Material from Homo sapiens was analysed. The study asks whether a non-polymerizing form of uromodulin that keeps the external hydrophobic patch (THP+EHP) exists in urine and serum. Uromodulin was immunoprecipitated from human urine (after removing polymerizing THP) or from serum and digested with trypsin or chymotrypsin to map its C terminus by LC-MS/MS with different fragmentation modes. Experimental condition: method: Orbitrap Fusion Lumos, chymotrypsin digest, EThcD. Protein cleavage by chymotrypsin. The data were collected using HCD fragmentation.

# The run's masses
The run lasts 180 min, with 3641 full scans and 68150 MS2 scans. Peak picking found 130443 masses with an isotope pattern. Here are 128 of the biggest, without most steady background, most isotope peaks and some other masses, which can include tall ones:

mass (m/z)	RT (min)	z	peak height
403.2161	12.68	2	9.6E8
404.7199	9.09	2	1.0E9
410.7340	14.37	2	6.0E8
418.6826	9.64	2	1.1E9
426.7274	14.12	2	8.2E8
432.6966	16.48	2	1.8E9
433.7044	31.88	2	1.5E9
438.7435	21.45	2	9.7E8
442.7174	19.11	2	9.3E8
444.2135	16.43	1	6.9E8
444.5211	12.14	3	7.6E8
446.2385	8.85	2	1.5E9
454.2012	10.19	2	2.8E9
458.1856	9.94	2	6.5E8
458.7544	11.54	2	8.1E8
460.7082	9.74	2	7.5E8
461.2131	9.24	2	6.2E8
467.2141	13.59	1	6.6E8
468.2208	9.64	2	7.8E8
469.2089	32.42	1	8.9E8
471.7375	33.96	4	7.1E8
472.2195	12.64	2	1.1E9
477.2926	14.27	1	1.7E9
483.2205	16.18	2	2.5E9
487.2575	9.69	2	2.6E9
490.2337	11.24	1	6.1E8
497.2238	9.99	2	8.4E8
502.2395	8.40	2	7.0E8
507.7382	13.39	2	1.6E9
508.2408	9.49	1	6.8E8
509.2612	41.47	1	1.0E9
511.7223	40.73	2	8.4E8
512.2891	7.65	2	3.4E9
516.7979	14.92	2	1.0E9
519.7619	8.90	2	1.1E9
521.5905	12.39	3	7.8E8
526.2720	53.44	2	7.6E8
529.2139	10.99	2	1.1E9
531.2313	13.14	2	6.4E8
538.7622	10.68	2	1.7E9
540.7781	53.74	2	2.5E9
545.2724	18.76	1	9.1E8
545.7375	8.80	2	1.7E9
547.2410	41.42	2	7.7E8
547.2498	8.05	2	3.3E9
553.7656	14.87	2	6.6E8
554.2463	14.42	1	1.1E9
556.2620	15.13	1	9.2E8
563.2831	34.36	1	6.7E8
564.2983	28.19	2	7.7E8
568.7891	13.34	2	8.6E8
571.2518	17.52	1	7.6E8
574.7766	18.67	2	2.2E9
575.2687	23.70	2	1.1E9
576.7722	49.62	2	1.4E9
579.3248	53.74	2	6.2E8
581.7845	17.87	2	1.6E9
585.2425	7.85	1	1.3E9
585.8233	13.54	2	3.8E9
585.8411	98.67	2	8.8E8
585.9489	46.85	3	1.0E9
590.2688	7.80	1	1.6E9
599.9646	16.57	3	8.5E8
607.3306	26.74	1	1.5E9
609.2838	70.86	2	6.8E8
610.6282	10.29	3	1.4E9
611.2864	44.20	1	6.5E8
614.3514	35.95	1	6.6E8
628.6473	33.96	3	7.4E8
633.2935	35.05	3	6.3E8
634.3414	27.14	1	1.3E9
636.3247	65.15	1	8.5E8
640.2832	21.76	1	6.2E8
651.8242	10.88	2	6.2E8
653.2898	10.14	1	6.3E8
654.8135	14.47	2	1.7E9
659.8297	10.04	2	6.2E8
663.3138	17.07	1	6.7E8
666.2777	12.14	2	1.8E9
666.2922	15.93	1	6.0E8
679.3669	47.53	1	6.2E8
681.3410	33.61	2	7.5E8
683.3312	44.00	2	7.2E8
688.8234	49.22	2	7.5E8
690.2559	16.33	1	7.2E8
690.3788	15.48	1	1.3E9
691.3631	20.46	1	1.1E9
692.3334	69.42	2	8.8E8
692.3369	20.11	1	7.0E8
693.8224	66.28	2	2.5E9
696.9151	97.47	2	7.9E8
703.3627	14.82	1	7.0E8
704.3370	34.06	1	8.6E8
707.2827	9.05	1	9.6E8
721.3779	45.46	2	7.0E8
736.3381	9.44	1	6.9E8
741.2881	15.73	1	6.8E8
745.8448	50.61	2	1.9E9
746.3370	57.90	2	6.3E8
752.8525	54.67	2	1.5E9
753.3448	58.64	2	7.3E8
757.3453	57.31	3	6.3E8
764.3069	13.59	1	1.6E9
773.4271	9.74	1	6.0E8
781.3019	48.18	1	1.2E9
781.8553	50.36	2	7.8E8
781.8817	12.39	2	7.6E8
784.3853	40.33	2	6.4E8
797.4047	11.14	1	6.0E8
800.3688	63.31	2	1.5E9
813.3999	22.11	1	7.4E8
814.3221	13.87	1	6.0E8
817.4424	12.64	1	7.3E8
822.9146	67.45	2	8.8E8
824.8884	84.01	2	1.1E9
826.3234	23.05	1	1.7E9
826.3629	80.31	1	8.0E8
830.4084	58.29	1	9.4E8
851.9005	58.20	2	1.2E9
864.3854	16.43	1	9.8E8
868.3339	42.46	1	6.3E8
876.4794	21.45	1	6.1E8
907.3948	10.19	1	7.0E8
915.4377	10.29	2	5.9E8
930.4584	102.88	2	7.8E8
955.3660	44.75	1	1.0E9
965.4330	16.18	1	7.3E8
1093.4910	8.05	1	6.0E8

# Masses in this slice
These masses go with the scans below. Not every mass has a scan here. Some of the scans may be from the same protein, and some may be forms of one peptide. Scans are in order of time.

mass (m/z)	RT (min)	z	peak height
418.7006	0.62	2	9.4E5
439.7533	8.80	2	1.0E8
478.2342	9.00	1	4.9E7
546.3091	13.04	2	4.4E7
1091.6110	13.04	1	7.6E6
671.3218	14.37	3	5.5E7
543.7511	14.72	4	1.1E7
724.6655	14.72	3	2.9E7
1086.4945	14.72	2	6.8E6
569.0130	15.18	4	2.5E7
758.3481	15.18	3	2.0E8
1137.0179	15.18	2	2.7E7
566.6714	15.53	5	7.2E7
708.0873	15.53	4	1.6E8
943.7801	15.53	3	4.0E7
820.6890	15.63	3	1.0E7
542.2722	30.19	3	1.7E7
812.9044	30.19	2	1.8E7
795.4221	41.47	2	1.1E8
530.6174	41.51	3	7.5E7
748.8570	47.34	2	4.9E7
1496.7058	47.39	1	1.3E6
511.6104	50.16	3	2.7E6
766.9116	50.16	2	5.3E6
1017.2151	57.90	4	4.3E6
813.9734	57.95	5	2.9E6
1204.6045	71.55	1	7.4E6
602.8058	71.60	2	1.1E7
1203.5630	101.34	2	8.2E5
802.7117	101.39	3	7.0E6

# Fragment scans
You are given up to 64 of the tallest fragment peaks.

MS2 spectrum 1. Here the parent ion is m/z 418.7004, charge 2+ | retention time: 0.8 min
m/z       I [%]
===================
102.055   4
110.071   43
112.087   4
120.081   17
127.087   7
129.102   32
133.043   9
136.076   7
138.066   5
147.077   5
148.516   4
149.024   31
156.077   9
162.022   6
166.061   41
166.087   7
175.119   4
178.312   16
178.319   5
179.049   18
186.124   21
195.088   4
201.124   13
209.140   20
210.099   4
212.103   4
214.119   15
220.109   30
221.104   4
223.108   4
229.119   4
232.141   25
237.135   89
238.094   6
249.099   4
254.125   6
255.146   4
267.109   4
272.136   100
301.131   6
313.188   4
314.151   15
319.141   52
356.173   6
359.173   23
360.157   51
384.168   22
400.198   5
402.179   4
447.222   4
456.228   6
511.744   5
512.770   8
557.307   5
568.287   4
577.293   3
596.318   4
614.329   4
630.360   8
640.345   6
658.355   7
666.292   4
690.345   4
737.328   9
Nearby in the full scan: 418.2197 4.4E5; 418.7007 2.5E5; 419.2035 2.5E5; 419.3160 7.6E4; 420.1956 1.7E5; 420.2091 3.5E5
Fragment matches:
ion	m/z
immonium E	102.055
immonium R-NH3	112.087
immonium C(cam)	133.043
y1	179.049
b5	557.307
a6	630.360
b6-H2O	640.345
b6	658.355
y5	666.292
y6	737.328
Putative IDs:
1. VARETTC(+57.02) - 75%

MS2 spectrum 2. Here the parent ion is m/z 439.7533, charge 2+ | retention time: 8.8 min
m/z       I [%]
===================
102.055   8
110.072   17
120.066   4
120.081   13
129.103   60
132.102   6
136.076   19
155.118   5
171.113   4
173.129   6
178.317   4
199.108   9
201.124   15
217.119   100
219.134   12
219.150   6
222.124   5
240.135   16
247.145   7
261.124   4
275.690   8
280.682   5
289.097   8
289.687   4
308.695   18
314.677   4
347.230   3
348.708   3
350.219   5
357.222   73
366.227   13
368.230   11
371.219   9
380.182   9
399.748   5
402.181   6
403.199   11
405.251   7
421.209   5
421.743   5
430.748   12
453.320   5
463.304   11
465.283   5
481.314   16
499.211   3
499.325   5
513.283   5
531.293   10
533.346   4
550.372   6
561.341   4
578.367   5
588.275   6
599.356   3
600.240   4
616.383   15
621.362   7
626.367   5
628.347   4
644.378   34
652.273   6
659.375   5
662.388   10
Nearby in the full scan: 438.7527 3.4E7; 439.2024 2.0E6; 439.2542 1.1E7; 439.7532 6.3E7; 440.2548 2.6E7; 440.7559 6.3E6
Fragment matches:
ion	m/z
a1	102.055
y1	120.066
immonium Y	136.076
y2-H2O	199.108
y2	217.119
b2-H2O	240.135
y6-H2O++	366.227
b3-H2O	368.230
b6-H2O++	371.219
y3	380.182
int(KIY)	405.251
prec-H2O++	430.748
b4-H2O	481.314
b4	499.325
int(KKIY)	533.346
y5	621.362
b5-H2O	644.378
b5	662.388
Putative IDs:
1. EKKIYPT - 98%

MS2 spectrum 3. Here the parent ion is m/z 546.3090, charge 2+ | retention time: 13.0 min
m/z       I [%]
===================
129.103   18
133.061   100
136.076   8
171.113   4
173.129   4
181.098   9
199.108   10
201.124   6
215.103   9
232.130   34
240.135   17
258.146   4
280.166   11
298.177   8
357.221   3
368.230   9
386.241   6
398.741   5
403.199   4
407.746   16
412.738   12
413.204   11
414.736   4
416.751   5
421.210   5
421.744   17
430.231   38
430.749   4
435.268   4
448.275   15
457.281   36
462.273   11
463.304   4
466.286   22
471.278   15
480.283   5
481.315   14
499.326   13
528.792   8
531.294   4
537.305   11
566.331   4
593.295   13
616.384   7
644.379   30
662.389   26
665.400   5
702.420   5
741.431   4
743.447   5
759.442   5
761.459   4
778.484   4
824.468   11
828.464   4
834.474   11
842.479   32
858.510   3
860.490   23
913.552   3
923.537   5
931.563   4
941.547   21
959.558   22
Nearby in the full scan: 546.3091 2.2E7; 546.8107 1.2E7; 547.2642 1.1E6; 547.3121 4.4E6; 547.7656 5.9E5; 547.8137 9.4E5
Against scan 2, the neutral mass is about 213.11 Da heavier. Recurring here: that scan's b4 and b5. Moved by the same mass: that scan's y2 to 430.231 (y4 here), y3 to 593.295 (y5 here), y5 to 834.474 (y7 here).
Fragment matches:
ion	m/z
y1	133.061
immonium Y	136.076
int(PT-CO)	171.113
int(TV-CO)	173.129
int(PT-H2O)	181.098
int(PT)	199.108
int(TV)	201.124
y2-NH3	215.103
y2	232.130
b2-H2O	240.135
b2	258.146
int(PTV-H2O)	280.166
int(PTV)	298.177
b3-H2O	368.230
b3	386.241
y4-NH3	413.204
b7-H2O++	421.744
y4	430.231
b7++	430.749
b8-H2O++	471.278
b8++	480.283
b4-H2O	481.315
b4	499.326
prec-H2O++	537.305
y5	593.295
b5-H2O	644.379
b5	662.389
b6-H2O	741.431
b6	759.442
y7	834.474
b7-H2O	842.479
b7	860.490
a8	931.563
b8-H2O	941.547
b8	959.558
Putative IDs:
1. EKKIYPTVN - 99%

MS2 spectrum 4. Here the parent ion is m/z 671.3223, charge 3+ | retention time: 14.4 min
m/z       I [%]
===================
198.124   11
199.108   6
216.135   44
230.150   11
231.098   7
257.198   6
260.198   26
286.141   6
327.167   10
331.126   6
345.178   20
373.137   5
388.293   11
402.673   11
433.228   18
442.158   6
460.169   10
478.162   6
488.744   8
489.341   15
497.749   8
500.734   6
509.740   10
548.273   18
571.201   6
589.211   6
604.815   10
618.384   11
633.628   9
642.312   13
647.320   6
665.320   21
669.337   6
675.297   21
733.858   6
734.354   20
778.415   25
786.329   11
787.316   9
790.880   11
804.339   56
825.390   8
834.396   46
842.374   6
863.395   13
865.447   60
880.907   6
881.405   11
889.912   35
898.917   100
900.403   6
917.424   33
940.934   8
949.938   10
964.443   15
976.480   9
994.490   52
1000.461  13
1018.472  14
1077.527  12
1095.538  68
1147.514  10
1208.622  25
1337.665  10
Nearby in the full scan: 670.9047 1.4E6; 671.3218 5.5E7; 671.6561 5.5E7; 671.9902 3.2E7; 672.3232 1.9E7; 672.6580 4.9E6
Fragment matches:
ion	m/z
b2-H2O	198.124
b2-NH3	199.108
b2	216.135
int(TK)	230.150
int(TE)	231.098
int(KK)	257.198
y2	260.198
b3-H2O	327.167
int(ESN)	331.126
b3	345.178
int(NEE)	373.137
y3	388.293
b7++	402.673
y7++	433.228
int(ESNE)	460.169
int(TESC(+57.02))	478.162
y8-H2O++	488.744
y4	489.341
y8++	497.749
b9-H2O++	500.734
b9++	509.740
y9++	548.273
y10++	604.815
y5	618.384
y16+++	642.312
prec-H2O+++	665.320
y11++	669.337
b6	675.297
y12++	733.858
y6	778.415
b7-H2O	786.329
b7-NH3	787.316
y13++	790.880
b7	804.339
y14-H2O++	825.390
y14++	834.396
y7	865.447
y15-H2O++	889.912
y15++	898.917
b8-NH3	900.403
b8	917.424
b16++	940.934
y8-H2O	976.480
y8	994.490
b9-H2O	1000.461
b9	1018.472
y9-H2O	1077.527
y9	1095.538
b10	1147.514
y10	1208.622
y11	1337.665
Putative IDs:
1. SKESNEELTESC(+57.02)ETKKL - 99%

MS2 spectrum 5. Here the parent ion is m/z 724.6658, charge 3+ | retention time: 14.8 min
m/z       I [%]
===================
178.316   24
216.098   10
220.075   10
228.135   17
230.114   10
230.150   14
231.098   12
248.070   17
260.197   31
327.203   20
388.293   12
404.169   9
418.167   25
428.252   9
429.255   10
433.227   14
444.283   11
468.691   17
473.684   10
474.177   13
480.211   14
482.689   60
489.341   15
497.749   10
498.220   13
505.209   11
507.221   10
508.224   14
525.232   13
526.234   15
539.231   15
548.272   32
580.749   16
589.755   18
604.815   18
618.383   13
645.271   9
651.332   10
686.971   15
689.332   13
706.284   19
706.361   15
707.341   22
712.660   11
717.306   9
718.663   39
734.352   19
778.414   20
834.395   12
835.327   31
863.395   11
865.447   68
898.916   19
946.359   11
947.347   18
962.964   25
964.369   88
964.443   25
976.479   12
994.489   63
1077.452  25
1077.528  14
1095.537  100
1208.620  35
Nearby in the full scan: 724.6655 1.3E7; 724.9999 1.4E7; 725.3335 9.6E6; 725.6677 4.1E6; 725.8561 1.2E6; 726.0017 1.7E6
Compared with scan 4, this peptide measures about 160.03 Da heavier. Shared peaks include scan 4's y8, y8++, y9, y9++, y10, y10++, y14++ and y15++. Moved by the same mass, divided by the ion's charge: scan 4's b3 to 505.209 (b4 here), b6 to 835.327 (b7 here), b7 to 964.369 (b8 here), b7++ to 482.689 (b8++ here), b8 to 1077.452 (b9 here).
Fragment matches:
ion	m/z
a2	220.075
int(TK)	230.150
int(TE)	231.098
b2	248.070
y2	260.197
y3	388.293
b7++	418.167
y7++	433.227
b8-H2O++	473.684
b8-NH3++	474.177
b8++	482.689
y4	489.341
y8++	497.749
b4	505.209
b9++	539.231
y9++	548.272
b10-H2O++	580.749
b10++	589.755
y10++	604.815
y5	618.383
b11-H2O++	645.271
b6	706.284
prec-H2O+++	718.663
y6	778.414
y14++	834.395
b7	835.327
y7	865.447
y15++	898.916
b8-H2O	946.359
b8-NH3	947.347
y16++	962.964
b8	964.369
y8-H2O	976.479
y8	994.489
b9	1077.452
y9-H2O	1077.528
y9	1095.537
y10	1208.620
Putative IDs:
1. C(+57.02)SKESNEELTESC(+57.02)ETKKL - 99%

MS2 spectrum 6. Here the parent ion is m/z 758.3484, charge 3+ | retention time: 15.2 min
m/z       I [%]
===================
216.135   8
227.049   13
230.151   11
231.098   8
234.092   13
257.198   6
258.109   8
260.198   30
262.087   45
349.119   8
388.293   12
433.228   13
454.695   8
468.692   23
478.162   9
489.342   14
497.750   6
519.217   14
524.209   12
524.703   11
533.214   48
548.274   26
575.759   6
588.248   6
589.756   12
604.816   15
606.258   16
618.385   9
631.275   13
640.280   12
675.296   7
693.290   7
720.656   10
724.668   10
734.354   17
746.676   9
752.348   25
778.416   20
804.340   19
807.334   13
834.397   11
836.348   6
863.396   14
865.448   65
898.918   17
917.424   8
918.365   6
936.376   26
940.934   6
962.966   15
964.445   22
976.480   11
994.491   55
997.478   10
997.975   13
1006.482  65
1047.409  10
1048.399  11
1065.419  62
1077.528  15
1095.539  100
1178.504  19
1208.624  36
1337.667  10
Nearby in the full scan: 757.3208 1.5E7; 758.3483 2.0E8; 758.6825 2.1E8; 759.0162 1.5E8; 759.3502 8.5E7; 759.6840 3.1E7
Relative to scan 5, this peptide measures about 101.05 Da heavier. The peaks in common include that scan's y8++, y9, y9++, y10, y10++, y14++, y15++ and y16++. Moved by the same mass, divided by the ion's charge: scan 5's b2 to 349.119 (b3 here), b4 to 606.258 (b5 here), b6 to 807.334 (b7 here), b7 to 936.376 (b8 here), b7++ to 468.692 (b8++ here).
Fragment matches:
ion	m/z
int(SK)	216.135
int(TK)	230.151
int(TE)	231.098
a2	234.092
int(KK)	257.198
y2	260.198
b2	262.087
b3	349.119
y3	388.293
y7++	433.228
b8++	468.692
int(TESC(+57.02))	478.162
y4	489.342
y8++	497.750
b9-H2O++	524.209
b9-NH3++	524.703
b9++	533.214
y9++	548.274
b5-H2O	588.248
b10++	589.756
y10++	604.816
b5	606.258
y5	618.385
b11-H2O++	631.275
b11++	640.280
b6	693.290
y18+++	724.668
prec-H2O+++	752.348
y6	778.416
b7	807.334
y14++	834.397
y7	865.448
y15++	898.918
b8-H2O	918.365
b8	936.376
y16++	962.966
y8-H2O	976.480
y8	994.491
y17-H2O++	997.478
y17-NH3++	997.975
y17++	1006.482
b9-H2O	1047.409
b9-NH3	1048.399
b9	1065.419
y9-H2O	1077.528
y9	1095.539
b10	1178.504
y10	1208.624
y11	1337.667
Putative IDs:
1. TC(+57.02)SKESNEELTESC(+57.02)ETKKL - 99%

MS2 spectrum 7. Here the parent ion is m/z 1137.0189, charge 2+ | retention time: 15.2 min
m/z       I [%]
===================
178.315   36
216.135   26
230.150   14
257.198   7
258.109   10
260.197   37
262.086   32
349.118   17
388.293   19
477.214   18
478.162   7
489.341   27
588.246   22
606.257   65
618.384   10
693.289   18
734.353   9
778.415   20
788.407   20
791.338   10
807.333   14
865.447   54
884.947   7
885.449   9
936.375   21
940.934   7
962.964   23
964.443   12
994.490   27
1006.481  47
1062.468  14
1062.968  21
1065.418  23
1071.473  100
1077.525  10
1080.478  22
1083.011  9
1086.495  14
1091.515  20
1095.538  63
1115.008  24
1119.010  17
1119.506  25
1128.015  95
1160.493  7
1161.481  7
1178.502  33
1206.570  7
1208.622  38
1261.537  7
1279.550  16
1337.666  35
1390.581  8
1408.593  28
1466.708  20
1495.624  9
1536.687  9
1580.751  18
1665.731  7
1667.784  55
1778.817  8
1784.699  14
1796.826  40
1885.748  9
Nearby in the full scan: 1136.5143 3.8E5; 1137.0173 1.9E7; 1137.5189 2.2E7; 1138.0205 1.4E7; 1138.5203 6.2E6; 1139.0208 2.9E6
Same neutral mass as scan 6, at another charge and at about the same time. Recurring here: scan 6's y6, y7, y8, y9, y10, y11, y16++ and y17++.
Fragment matches:
ion	m/z
int(SK)	216.135
int(TK)	230.150
int(KK)	257.198
y2	260.197
b2	262.086
b3	349.118
y3	388.293
b4	477.214
int(TESC(+57.02))	478.162
y4	489.341
b5-H2O	588.246
b5	606.257
y5	618.384
b6	693.289
y6	778.415
b7	807.333
y7	865.447
b8	936.375
y16++	962.964
y8	994.490
y17++	1006.481
b18-H2O++	1062.468
b18-NH3++	1062.968
b9	1065.418
b18++	1071.473
y9-H2O	1077.525
y18++	1086.495
y9	1095.538
prec-H2O++	1128.015
b10-H2O	1160.493
b10-NH3	1161.481
b10	1178.502
y10	1208.622
b11-H2O	1261.537
b11	1279.550
y11	1337.666
b12-H2O	1390.581
b12	1408.593
y12	1466.708
b13	1495.624
y13	1580.751
y14	1667.784
y15-H2O	1778.817
b15	1784.699
y15	1796.826
b16	1885.748
Putative IDs:
1. TC(+57.02)SKESNEELTESC(+57.02)ETKKL - 99%

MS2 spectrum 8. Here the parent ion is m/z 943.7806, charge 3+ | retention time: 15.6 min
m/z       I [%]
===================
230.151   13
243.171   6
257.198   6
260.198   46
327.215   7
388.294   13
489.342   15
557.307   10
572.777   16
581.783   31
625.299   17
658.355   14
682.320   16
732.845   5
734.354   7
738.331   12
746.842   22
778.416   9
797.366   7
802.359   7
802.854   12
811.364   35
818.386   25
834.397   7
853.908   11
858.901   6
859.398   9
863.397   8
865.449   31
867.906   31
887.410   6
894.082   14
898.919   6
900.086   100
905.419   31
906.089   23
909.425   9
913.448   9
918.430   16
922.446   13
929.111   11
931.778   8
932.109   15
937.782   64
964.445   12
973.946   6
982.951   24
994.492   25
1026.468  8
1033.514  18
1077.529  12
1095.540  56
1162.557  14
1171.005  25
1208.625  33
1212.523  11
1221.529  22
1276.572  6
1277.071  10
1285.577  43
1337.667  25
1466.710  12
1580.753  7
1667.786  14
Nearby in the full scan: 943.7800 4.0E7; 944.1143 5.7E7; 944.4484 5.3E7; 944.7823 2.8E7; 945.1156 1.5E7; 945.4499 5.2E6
Relative to scan 6, this peptide measures about 556.30 Da heavier. The peaks in common include scan 6's y6, y7, y8, y9, y10, y11, y14++ and y15++. Moved by the same mass, divided by the ion's charge: scan 6's b2 to 818.386 (b7 here), b3 to 905.419 (b8 here), b5 to 1162.557 (b10 here), b8++ to 746.842 (b13++ here), b9++ to 811.364 (b14++ here).
Fragment matches:
ion	m/z
int(TK)	230.151
y2-NH3	243.171
int(KK)	257.198
y2	260.198
b3	327.215
y3	388.294
y4	489.342
b5	557.307
b10-H2O++	572.777
b10++	581.783
b11++	625.299
b6	658.355
b12++	682.320
b13-NH3++	738.331
b13++	746.842
y6	778.416
b14-H2O++	802.359
b14-NH3++	802.854
b14++	811.364
b7	818.386
y14++	834.397
b15-H2O++	858.901
b15-NH3++	859.398
y7	865.449
b15++	867.906
b8-H2O	887.410
y15++	898.919
b8	905.419
b16-H2O++	909.425
b16++	918.430
prec-H2O+++	937.782
b17-H2O++	973.946
b17++	982.951
y8	994.492
b18++	1026.468
b9	1033.514
y9-H2O	1077.529
y9	1095.540
b10	1162.557
b20++	1171.005
y10	1208.625
b21-H2O++	1212.523
b21++	1221.529
b22-H2O++	1276.572
b22-NH3++	1277.071
b22++	1285.577
y11	1337.667
y12	1466.710
y13	1580.753
y14	1667.786
Putative IDs:
1. VARETTC(+57.02)SKESNEELTESC(+57.02)ETKKL - 99%

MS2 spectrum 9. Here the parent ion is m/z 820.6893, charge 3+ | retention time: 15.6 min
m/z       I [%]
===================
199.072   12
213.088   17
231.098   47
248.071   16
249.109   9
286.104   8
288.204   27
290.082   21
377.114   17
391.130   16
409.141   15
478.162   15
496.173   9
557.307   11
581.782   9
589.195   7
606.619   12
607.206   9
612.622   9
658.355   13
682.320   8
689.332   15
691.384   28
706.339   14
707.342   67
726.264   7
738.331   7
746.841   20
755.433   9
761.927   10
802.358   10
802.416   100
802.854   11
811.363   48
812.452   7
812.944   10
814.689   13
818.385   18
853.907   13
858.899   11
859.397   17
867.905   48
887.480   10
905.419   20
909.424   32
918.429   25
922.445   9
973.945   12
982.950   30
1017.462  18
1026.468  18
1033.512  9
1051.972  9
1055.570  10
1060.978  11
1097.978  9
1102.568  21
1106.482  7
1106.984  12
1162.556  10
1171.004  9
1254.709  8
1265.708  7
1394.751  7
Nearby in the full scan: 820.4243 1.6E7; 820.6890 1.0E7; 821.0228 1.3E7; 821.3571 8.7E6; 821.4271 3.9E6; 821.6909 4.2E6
Against scan 8, the neutral mass is about 369.27 Da lighter. Recurring here: that scan's b12++, b13++, b14++, b15++, b16++, b17++, b18++ and b20++. Shifted by that mass: scan 8's y6 to 409.141 (y3 here), y7 to 496.173 (y4 here), y9 to 726.264 (y6 here).
Fragment matches:
ion	m/z
y2-H2O	231.098
int(C(+57.02)S)	248.071
y2	249.109
int(C(+57.02)E)	290.082
int(ESC(+57.02))	377.114
y3-H2O	391.130
y3	409.141
y4-H2O	478.162
y4	496.173
b5	557.307
b10++	581.782
y5-H2O	607.206
b6	658.355
b12++	682.320
y6	726.264
b13-NH3++	738.331
b13++	746.841
b14-H2O++	802.358
b14-NH3++	802.854
b14++	811.363
prec-H2O+++	814.689
b7	818.385
b15-H2O++	858.899
b15-NH3++	859.397
b15++	867.905
b8	905.419
b16-H2O++	909.424
b16++	918.429
b17-H2O++	973.945
b17++	982.950
b18-H2O++	1017.462
b18++	1026.468
b9	1033.512
b19-NH3++	1097.978
b19++	1106.482
b19++ M+1	1106.984
b10	1162.556
b20++	1171.004
Putative IDs:
1. VARETTC(+57.02)SKESNEELTESC(+57.02)ET - 99%

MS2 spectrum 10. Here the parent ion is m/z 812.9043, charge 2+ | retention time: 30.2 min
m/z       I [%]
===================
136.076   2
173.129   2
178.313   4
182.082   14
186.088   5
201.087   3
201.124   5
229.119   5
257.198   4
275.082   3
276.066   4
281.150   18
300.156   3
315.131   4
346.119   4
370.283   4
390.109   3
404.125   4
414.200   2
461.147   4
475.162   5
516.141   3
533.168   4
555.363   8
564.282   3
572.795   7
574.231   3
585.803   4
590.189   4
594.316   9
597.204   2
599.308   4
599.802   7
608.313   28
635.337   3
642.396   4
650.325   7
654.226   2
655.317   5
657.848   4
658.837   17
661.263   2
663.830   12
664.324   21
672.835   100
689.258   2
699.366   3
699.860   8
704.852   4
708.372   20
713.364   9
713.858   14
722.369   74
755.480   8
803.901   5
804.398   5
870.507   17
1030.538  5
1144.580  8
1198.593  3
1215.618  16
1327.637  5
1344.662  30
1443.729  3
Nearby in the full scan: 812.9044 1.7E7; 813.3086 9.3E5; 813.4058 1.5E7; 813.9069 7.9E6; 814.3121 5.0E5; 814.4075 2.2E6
Fragment matches:
ion	m/z
immonium Y	136.076
int(SL-CO)	173.129
y1	182.082
int(GQ)	186.088
int(AE)	201.087
int(SL)	201.124
int(LD)	229.119
b2	257.198
int(C(+57.02)N)	275.082
int(DC(+57.02))	276.066
y2	281.150
int(AEV)	300.156
int(NAE)	315.131
int(C(+57.02)NA)	346.119
b3	370.283
int(DC(+57.02)N)	390.109
int(NAEV)	414.200
int(DC(+57.02)NA)	461.147
int(C(+57.02)NAE)	475.162
b5	555.363
b10-NH3++	564.282
b10++	572.795
b11-H2O++	599.308
b11-NH3++	599.802
b11++	608.313
b6	642.396
b12-H2O++	663.830
b12-NH3++	664.324
b12++	672.835
b13-H2O++	713.364
b13-NH3++	713.858
b13++	722.369
b7	755.480
prec-H2O++	803.901
prec-NH3++	804.398
b8	870.507
b9	1030.538
b10	1144.580
b11-NH3	1198.593
b11	1215.618
b12-NH3	1327.637
b12	1344.662
b13	1443.729
Putative IDs:
1. KKLGQSLDC(+57.02)NAEVY - 99%

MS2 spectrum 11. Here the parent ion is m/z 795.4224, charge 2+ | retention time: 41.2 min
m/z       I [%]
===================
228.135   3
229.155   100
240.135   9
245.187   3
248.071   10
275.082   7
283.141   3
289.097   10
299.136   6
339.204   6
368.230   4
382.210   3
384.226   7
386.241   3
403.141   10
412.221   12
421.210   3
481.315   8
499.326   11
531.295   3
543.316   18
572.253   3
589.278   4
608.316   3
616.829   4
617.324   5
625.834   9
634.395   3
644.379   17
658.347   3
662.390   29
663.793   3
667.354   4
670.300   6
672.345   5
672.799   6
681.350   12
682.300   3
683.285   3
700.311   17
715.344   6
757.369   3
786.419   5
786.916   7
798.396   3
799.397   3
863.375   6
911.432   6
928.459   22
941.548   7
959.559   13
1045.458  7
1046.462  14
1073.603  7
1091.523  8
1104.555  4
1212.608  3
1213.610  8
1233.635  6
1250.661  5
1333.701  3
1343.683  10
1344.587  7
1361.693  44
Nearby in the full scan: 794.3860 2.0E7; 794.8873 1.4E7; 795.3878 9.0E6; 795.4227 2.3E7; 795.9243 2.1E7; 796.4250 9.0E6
Compared with scan 3, the neutral mass is about 498.23 Da heavier. Shared peaks include scan 3's b3, b4, b5 and b8. Shifted by that mass: that scan's y4 to 928.459 (y8 here), y5 to 1091.523 (y9 here).
Fragment matches:
ion	m/z
y2	229.155
b2-H2O	240.135
int(NC(+57.02))	275.082
int(C(+57.02)Q)	289.097
y3-H2O	339.204
b3-H2O	368.230
b3	386.241
int(NC(+57.02)Q)	403.141
int(PTVN)	412.221
b4-H2O	481.315
b4	499.326
int(PTVNC(+57.02))	572.253
b10-H2O++	608.316
b10++	617.324
a5	634.395
b5-H2O	644.379
y11-NH3++	658.347
b5	662.390
b11-H2O++	672.345
b11++	681.350
int(PTVNC(+57.02)Q)	700.311
prec-H2O++	786.419
prec-NH3++	786.916
y8-NH3	911.432
y8	928.459
b8-H2O	941.548
b8	959.559
b9	1073.603
y9	1091.523
b10	1233.635
a11	1333.701
b11-H2O	1343.683
b11	1361.693
Putative IDs:
1. EKKIYPTVNC(+57.02)QPL - 99%

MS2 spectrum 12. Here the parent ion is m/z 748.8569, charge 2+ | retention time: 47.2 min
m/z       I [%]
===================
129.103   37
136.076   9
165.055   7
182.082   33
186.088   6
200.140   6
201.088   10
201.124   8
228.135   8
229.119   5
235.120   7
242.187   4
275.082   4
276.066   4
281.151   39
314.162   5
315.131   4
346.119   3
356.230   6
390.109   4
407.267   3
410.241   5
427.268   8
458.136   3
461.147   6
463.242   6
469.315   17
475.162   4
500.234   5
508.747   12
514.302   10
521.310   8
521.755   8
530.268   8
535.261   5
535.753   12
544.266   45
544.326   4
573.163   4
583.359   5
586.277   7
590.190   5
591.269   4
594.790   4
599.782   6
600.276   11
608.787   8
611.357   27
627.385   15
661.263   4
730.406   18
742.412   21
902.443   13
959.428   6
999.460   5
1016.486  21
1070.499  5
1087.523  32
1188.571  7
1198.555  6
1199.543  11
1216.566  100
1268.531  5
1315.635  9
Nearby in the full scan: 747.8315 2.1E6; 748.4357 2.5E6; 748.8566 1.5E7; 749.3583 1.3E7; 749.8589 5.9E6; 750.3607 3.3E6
Against scan 10, this peptide measures about 128.09 Da lighter. The peaks in common include scan 10's y1 and y2. Shifted by that mass: scan 10's b3 to 242.187 (b2 here), b5 to 427.268 (b4 here), b6 to 514.302 (b5 here), b7 to 627.385 (b6 here), b8 to 742.412 (b7 here).
Fragment matches:
ion	m/z
immonium Y	136.076
y1	182.082
int(GQ)	186.088
int(AE)	201.088
int(SL)	201.124
int(LD)	229.119
b2	242.187
int(C(+57.02)N)	275.082
int(DC(+57.02))	276.066
y2	281.151
int(NAE)	315.131
int(C(+57.02)NA)	346.119
int(DC(+57.02)N)	390.109
b4-NH3	410.241
b4	427.268
int(DC(+57.02)NA)	461.147
int(C(+57.02)NAE)	475.162
b9-NH3++	500.234
b9++	508.747
b5	514.302
b10-H2O++	535.261
b10-NH3++	535.753
b10++	544.266
b11-H2O++	599.782
b11-NH3++	600.276
b11++	608.787
b6	627.385
b7	742.412
b8	902.443
b9-NH3	999.460
b9	1016.486
b10-NH3	1070.499
b10	1087.523
a11	1188.571
b11-H2O	1198.555
b11-NH3	1199.543
b11	1216.566
b12	1315.635
Putative IDs:
1. KLGQSLDC(+57.02)NAEVY - 99%

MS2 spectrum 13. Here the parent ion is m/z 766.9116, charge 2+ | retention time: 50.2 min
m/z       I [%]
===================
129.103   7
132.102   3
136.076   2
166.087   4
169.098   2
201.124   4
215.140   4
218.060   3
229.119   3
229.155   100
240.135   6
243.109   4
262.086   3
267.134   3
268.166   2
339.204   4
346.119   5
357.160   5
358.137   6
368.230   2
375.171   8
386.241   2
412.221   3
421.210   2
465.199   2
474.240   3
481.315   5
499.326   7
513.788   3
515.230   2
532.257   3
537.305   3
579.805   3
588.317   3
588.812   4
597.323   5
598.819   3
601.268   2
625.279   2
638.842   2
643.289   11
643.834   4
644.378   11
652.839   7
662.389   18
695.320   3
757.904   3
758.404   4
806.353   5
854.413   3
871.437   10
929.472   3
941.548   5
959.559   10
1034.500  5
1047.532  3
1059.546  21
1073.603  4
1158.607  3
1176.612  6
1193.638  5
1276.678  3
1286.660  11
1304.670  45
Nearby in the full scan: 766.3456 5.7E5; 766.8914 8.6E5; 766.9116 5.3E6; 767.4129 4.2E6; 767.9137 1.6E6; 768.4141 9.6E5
Relative to scan 11, the neutral mass is about 57.02 Da lighter. The peaks in common include that scan's b3, b4, b5, b8, b9 and y2. Moved by the same mass, divided by the ion's charge: that scan's b10 to 1176.612, b10++ to 588.812, b11 to 1304.670, b11++ to 652.839, y8 to 871.437.
Fragment matches:
ion	m/z
y1	132.102
immonium Y	136.076
int(TV)	201.124
int(NC)	218.060
y2	229.155
b2-H2O	240.135
y3-H2O	339.204
int(NCQ)	346.119
b3-H2O	368.230
b3	386.241
int(PTVN)	412.221
b4-H2O	481.315
b4	499.326
int(PTVNC)	515.230
b9++	537.305
b10-H2O++	579.805
b10++	588.812
int(PTVNCQ)	643.289
b11-H2O++	643.834
b5-H2O	644.378
b11++	652.839
b5	662.389
prec-H2O++	757.904
prec-NH3++	758.404
y8-NH3	854.413
y8	871.437
b8-H2O	941.548
b8	959.559
y9	1034.500
b9	1073.603
b10-H2O	1158.607
b10	1176.612
a11	1276.678
b11-H2O	1286.660
b11	1304.670
Putative IDs:
1. EKKIYPTVNCQPL - 99%

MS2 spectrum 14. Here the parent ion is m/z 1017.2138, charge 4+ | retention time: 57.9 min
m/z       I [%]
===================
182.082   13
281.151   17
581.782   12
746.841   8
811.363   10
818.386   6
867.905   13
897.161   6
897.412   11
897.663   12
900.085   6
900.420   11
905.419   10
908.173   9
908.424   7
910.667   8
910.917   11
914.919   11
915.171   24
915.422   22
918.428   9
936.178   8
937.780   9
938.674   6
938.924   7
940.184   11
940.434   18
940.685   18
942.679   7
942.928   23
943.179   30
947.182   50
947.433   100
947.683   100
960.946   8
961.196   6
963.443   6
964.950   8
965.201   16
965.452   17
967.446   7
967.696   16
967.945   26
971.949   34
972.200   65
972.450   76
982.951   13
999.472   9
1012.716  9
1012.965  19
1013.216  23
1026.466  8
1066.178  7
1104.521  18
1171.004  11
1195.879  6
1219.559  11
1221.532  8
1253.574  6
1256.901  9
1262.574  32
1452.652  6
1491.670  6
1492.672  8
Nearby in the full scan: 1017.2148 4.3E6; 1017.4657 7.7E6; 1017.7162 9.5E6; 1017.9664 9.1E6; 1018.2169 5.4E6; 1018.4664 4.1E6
Against scan 8, the neutral mass is about 1236.51 Da heavier. Shared peaks include that scan's b13++, b14++, b15++, b16++, b17++, b18++, b20++ and b21++. Moved by the same mass, divided by the ion's charge: scan 8's y14++ to 1452.652 (y25++ here).
Fragment matches:
ion	m/z
y1	182.082
y2	281.151
b10++	581.782
b13++	746.841
b14++	811.363
b7	818.386
b15++	867.905
b23+++	900.085
b23+++ M+1	900.420
b8	905.419
b16++	918.428
b24+++	937.780
b17++	982.951
b26+++	999.472
prec-H2O++++	1012.716
prec-NH3++++	1012.965
prec-NH3++++ M+1	1013.216
b18++	1026.466
b28+++	1066.178
b29+++	1104.521
b20++	1171.004
b31+++	1195.879
b32+++	1219.559
b21++	1221.532
b33+++	1262.574
y25++	1452.652
b13	1492.672
Putative IDs:
1. VARETTC(+57.02)SKESNEELTESC(+57.02)ETKKLGQSLDC(+57.02)NAEVY - 99%

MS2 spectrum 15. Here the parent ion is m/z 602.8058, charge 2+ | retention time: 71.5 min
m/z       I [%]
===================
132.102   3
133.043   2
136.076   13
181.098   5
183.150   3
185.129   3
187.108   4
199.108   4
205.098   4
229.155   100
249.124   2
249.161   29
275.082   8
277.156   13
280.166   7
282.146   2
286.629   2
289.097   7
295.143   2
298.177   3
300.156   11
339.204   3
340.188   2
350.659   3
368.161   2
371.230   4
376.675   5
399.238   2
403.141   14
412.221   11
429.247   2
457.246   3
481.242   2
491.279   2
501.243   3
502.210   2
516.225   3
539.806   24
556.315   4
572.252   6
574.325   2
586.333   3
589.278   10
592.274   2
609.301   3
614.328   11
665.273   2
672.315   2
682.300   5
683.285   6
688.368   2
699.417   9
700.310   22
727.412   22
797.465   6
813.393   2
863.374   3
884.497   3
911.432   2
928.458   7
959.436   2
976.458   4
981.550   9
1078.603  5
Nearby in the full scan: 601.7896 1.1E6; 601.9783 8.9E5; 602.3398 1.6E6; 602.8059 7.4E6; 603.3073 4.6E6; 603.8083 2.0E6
Relative to scan 13, this peptide measures about 328.21 Da lighter. Shared peaks include scan 13's y1 and y2. Moved by the same mass: that scan's b11 to 976.458 (b8 here).
Fragment matches:
ion	m/z
y1	132.102
immonium C(cam)	133.043
immonium Y	136.076
int(PT-H2O)	181.098
int(PT)	199.108
y2	229.155
a2	249.161
int(NC(+57.02))	275.082
b2	277.156
int(PTV-H2O)	280.166
int(C(+57.02)Q)	289.097
int(PTV)	298.177
y3-H2O	339.204
y3-NH3	340.188
int(NC(+57.02)Q)	403.141
int(PTVN)	412.221
b4-H2O	457.246
int(VNC(+57.02)Q)	502.210
b5-H2O	556.315
int(PTVNC(+57.02))	572.252
b5	574.325
b6	688.368
int(PTVNC(+57.02)Q)	700.310
y7-H2O	813.393
y8-NH3	911.432
y8	928.458
b8-NH3	959.436
b8	976.458
Putative IDs:
1. IYPTVNC(+57.02)QPL - 99%

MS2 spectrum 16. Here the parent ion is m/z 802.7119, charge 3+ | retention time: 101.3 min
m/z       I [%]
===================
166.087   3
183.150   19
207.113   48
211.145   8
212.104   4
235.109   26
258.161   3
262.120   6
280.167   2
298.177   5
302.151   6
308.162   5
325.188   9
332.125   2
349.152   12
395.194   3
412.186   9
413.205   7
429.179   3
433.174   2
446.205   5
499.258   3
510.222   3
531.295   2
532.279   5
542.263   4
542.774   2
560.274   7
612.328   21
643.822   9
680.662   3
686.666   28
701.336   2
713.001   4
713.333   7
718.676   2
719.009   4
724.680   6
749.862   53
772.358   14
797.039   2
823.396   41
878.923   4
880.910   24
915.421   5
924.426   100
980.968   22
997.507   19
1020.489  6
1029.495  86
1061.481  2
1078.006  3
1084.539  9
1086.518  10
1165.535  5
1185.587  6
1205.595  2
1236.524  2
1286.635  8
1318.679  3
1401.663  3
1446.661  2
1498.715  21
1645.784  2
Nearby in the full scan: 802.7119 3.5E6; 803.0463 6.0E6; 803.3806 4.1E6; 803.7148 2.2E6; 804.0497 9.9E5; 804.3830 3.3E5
Fragment matches:
ion	m/z
int(PI-CO)	183.150
a2	207.113
int(PI)	211.145
int(NP)	212.104
b2	235.109
int(FN)	262.120
int(PIS-H2O)	280.167
int(PIS)	298.177
y2	302.151
int(NPI)	325.188
b3-NH3	332.125
b3	349.152
int(PISD)	413.205
b4-NH3	429.179
b4	446.205
y8++	499.258
b5-NH3	542.263
y9++	542.774
int(PISDF)	560.274
y5	612.328
y11++	643.822
y18+++	686.666
y12++	701.336
y19+++	724.680
y13++	749.862
y6	772.358
prec-NH3+++	797.039
y14++	823.396
y15++	880.910
y16-H2O++	915.421
y16++	924.426
y17++	980.968
y8	997.507
y18-H2O++	1020.489
y18++	1029.495
y19-NH3++	1078.006
y9	1084.539
y19++	1086.518
y10	1185.587
y11	1286.635
y12	1401.663
y13	1498.715
y14	1645.784
Putative IDs:
1. SFNPISDFPDTTSPKC(+57.02)PGRPW - 99%

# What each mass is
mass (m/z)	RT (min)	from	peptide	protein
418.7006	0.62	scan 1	VARETTC(+57.02) (uncertain)	KNG1, if the peptide is right
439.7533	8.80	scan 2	EKKIYPT	KNG1
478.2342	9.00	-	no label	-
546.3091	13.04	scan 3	EKKIYPTVN	KNG1
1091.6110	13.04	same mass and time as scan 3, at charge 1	EKKIYPTVN	KNG1
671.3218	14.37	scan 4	SKESNEELTESC(+57.02)ETKKL	KNG1
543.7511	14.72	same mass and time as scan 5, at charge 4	C(+57.02)SKESNEELTESC(+57.02)ETKKL	KNG1
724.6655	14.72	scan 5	C(+57.02)SKESNEELTESC(+57.02)ETKKL	KNG1
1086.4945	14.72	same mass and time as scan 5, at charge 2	C(+57.02)SKESNEELTESC(+57.02)ETKKL	KNG1
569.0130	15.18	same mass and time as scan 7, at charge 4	TC(+57.02)SKESNEELTESC(+57.02)ETKKL	KNG1
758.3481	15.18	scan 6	TC(+57.02)SKESNEELTESC(+57.02)ETKKL	KNG1
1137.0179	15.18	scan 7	TC(+57.02)SKESNEELTESC(+57.02)ETKKL	KNG1
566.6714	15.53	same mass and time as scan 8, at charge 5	VARETTC(+57.02)SKESNEELTESC(+57.02)ETKKL	KNG1
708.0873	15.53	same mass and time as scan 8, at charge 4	VARETTC(+57.02)SKESNEELTESC(+57.02)ETKKL	KNG1
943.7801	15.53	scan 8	VARETTC(+57.02)SKESNEELTESC(+57.02)ETKKL	KNG1
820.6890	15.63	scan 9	VARETTC(+57.02)SKESNEELTESC(+57.02)ET	KNG1
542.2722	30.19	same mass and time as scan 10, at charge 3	KKLGQSLDC(+57.02)NAEVY	KNG1
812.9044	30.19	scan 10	KKLGQSLDC(+57.02)NAEVY	KNG1
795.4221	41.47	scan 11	EKKIYPTVNC(+57.02)QPL	KNG1
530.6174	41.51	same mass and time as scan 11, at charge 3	EKKIYPTVNC(+57.02)QPL	KNG1
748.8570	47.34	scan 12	KLGQSLDC(+57.02)NAEVY	KNG1
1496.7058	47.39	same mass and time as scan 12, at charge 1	KLGQSLDC(+57.02)NAEVY	KNG1
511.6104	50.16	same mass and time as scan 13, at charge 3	EKKIYPTVNCQPL	KNG1
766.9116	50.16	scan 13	EKKIYPTVNCQPL	KNG1
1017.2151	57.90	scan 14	VARETTC(+57.02)SKESNEELTESC(+57.02)ETKKLGQSLDC(+57.02)NAEVY	KNG1
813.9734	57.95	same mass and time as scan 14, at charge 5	VARETTC(+57.02)SKESNEELTESC(+57.02)ETKKLGQSLDC(+57.02)NAEVY	KNG1
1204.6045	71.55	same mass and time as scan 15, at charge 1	IYPTVNC(+57.02)QPL	KNG1
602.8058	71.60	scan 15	IYPTVNC(+57.02)QPL	KNG1
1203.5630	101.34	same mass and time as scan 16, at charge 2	SFNPISDFPDTTSPKC(+57.02)PGRPW	KNG1
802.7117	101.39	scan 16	SFNPISDFPDTTSPKC(+57.02)PGRPW	KNG1

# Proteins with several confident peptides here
- Scans 2, 3, 4, 5, 6, 7, 8, 9, 10, 11, 12, 13, 14, 15 and 16: 13 peptides of Kininogen-1 (KNG1, P01042). These scans cover residues 322-356, 361-373 and 599-619 of its 644 residues. Scan 1 may belong here too.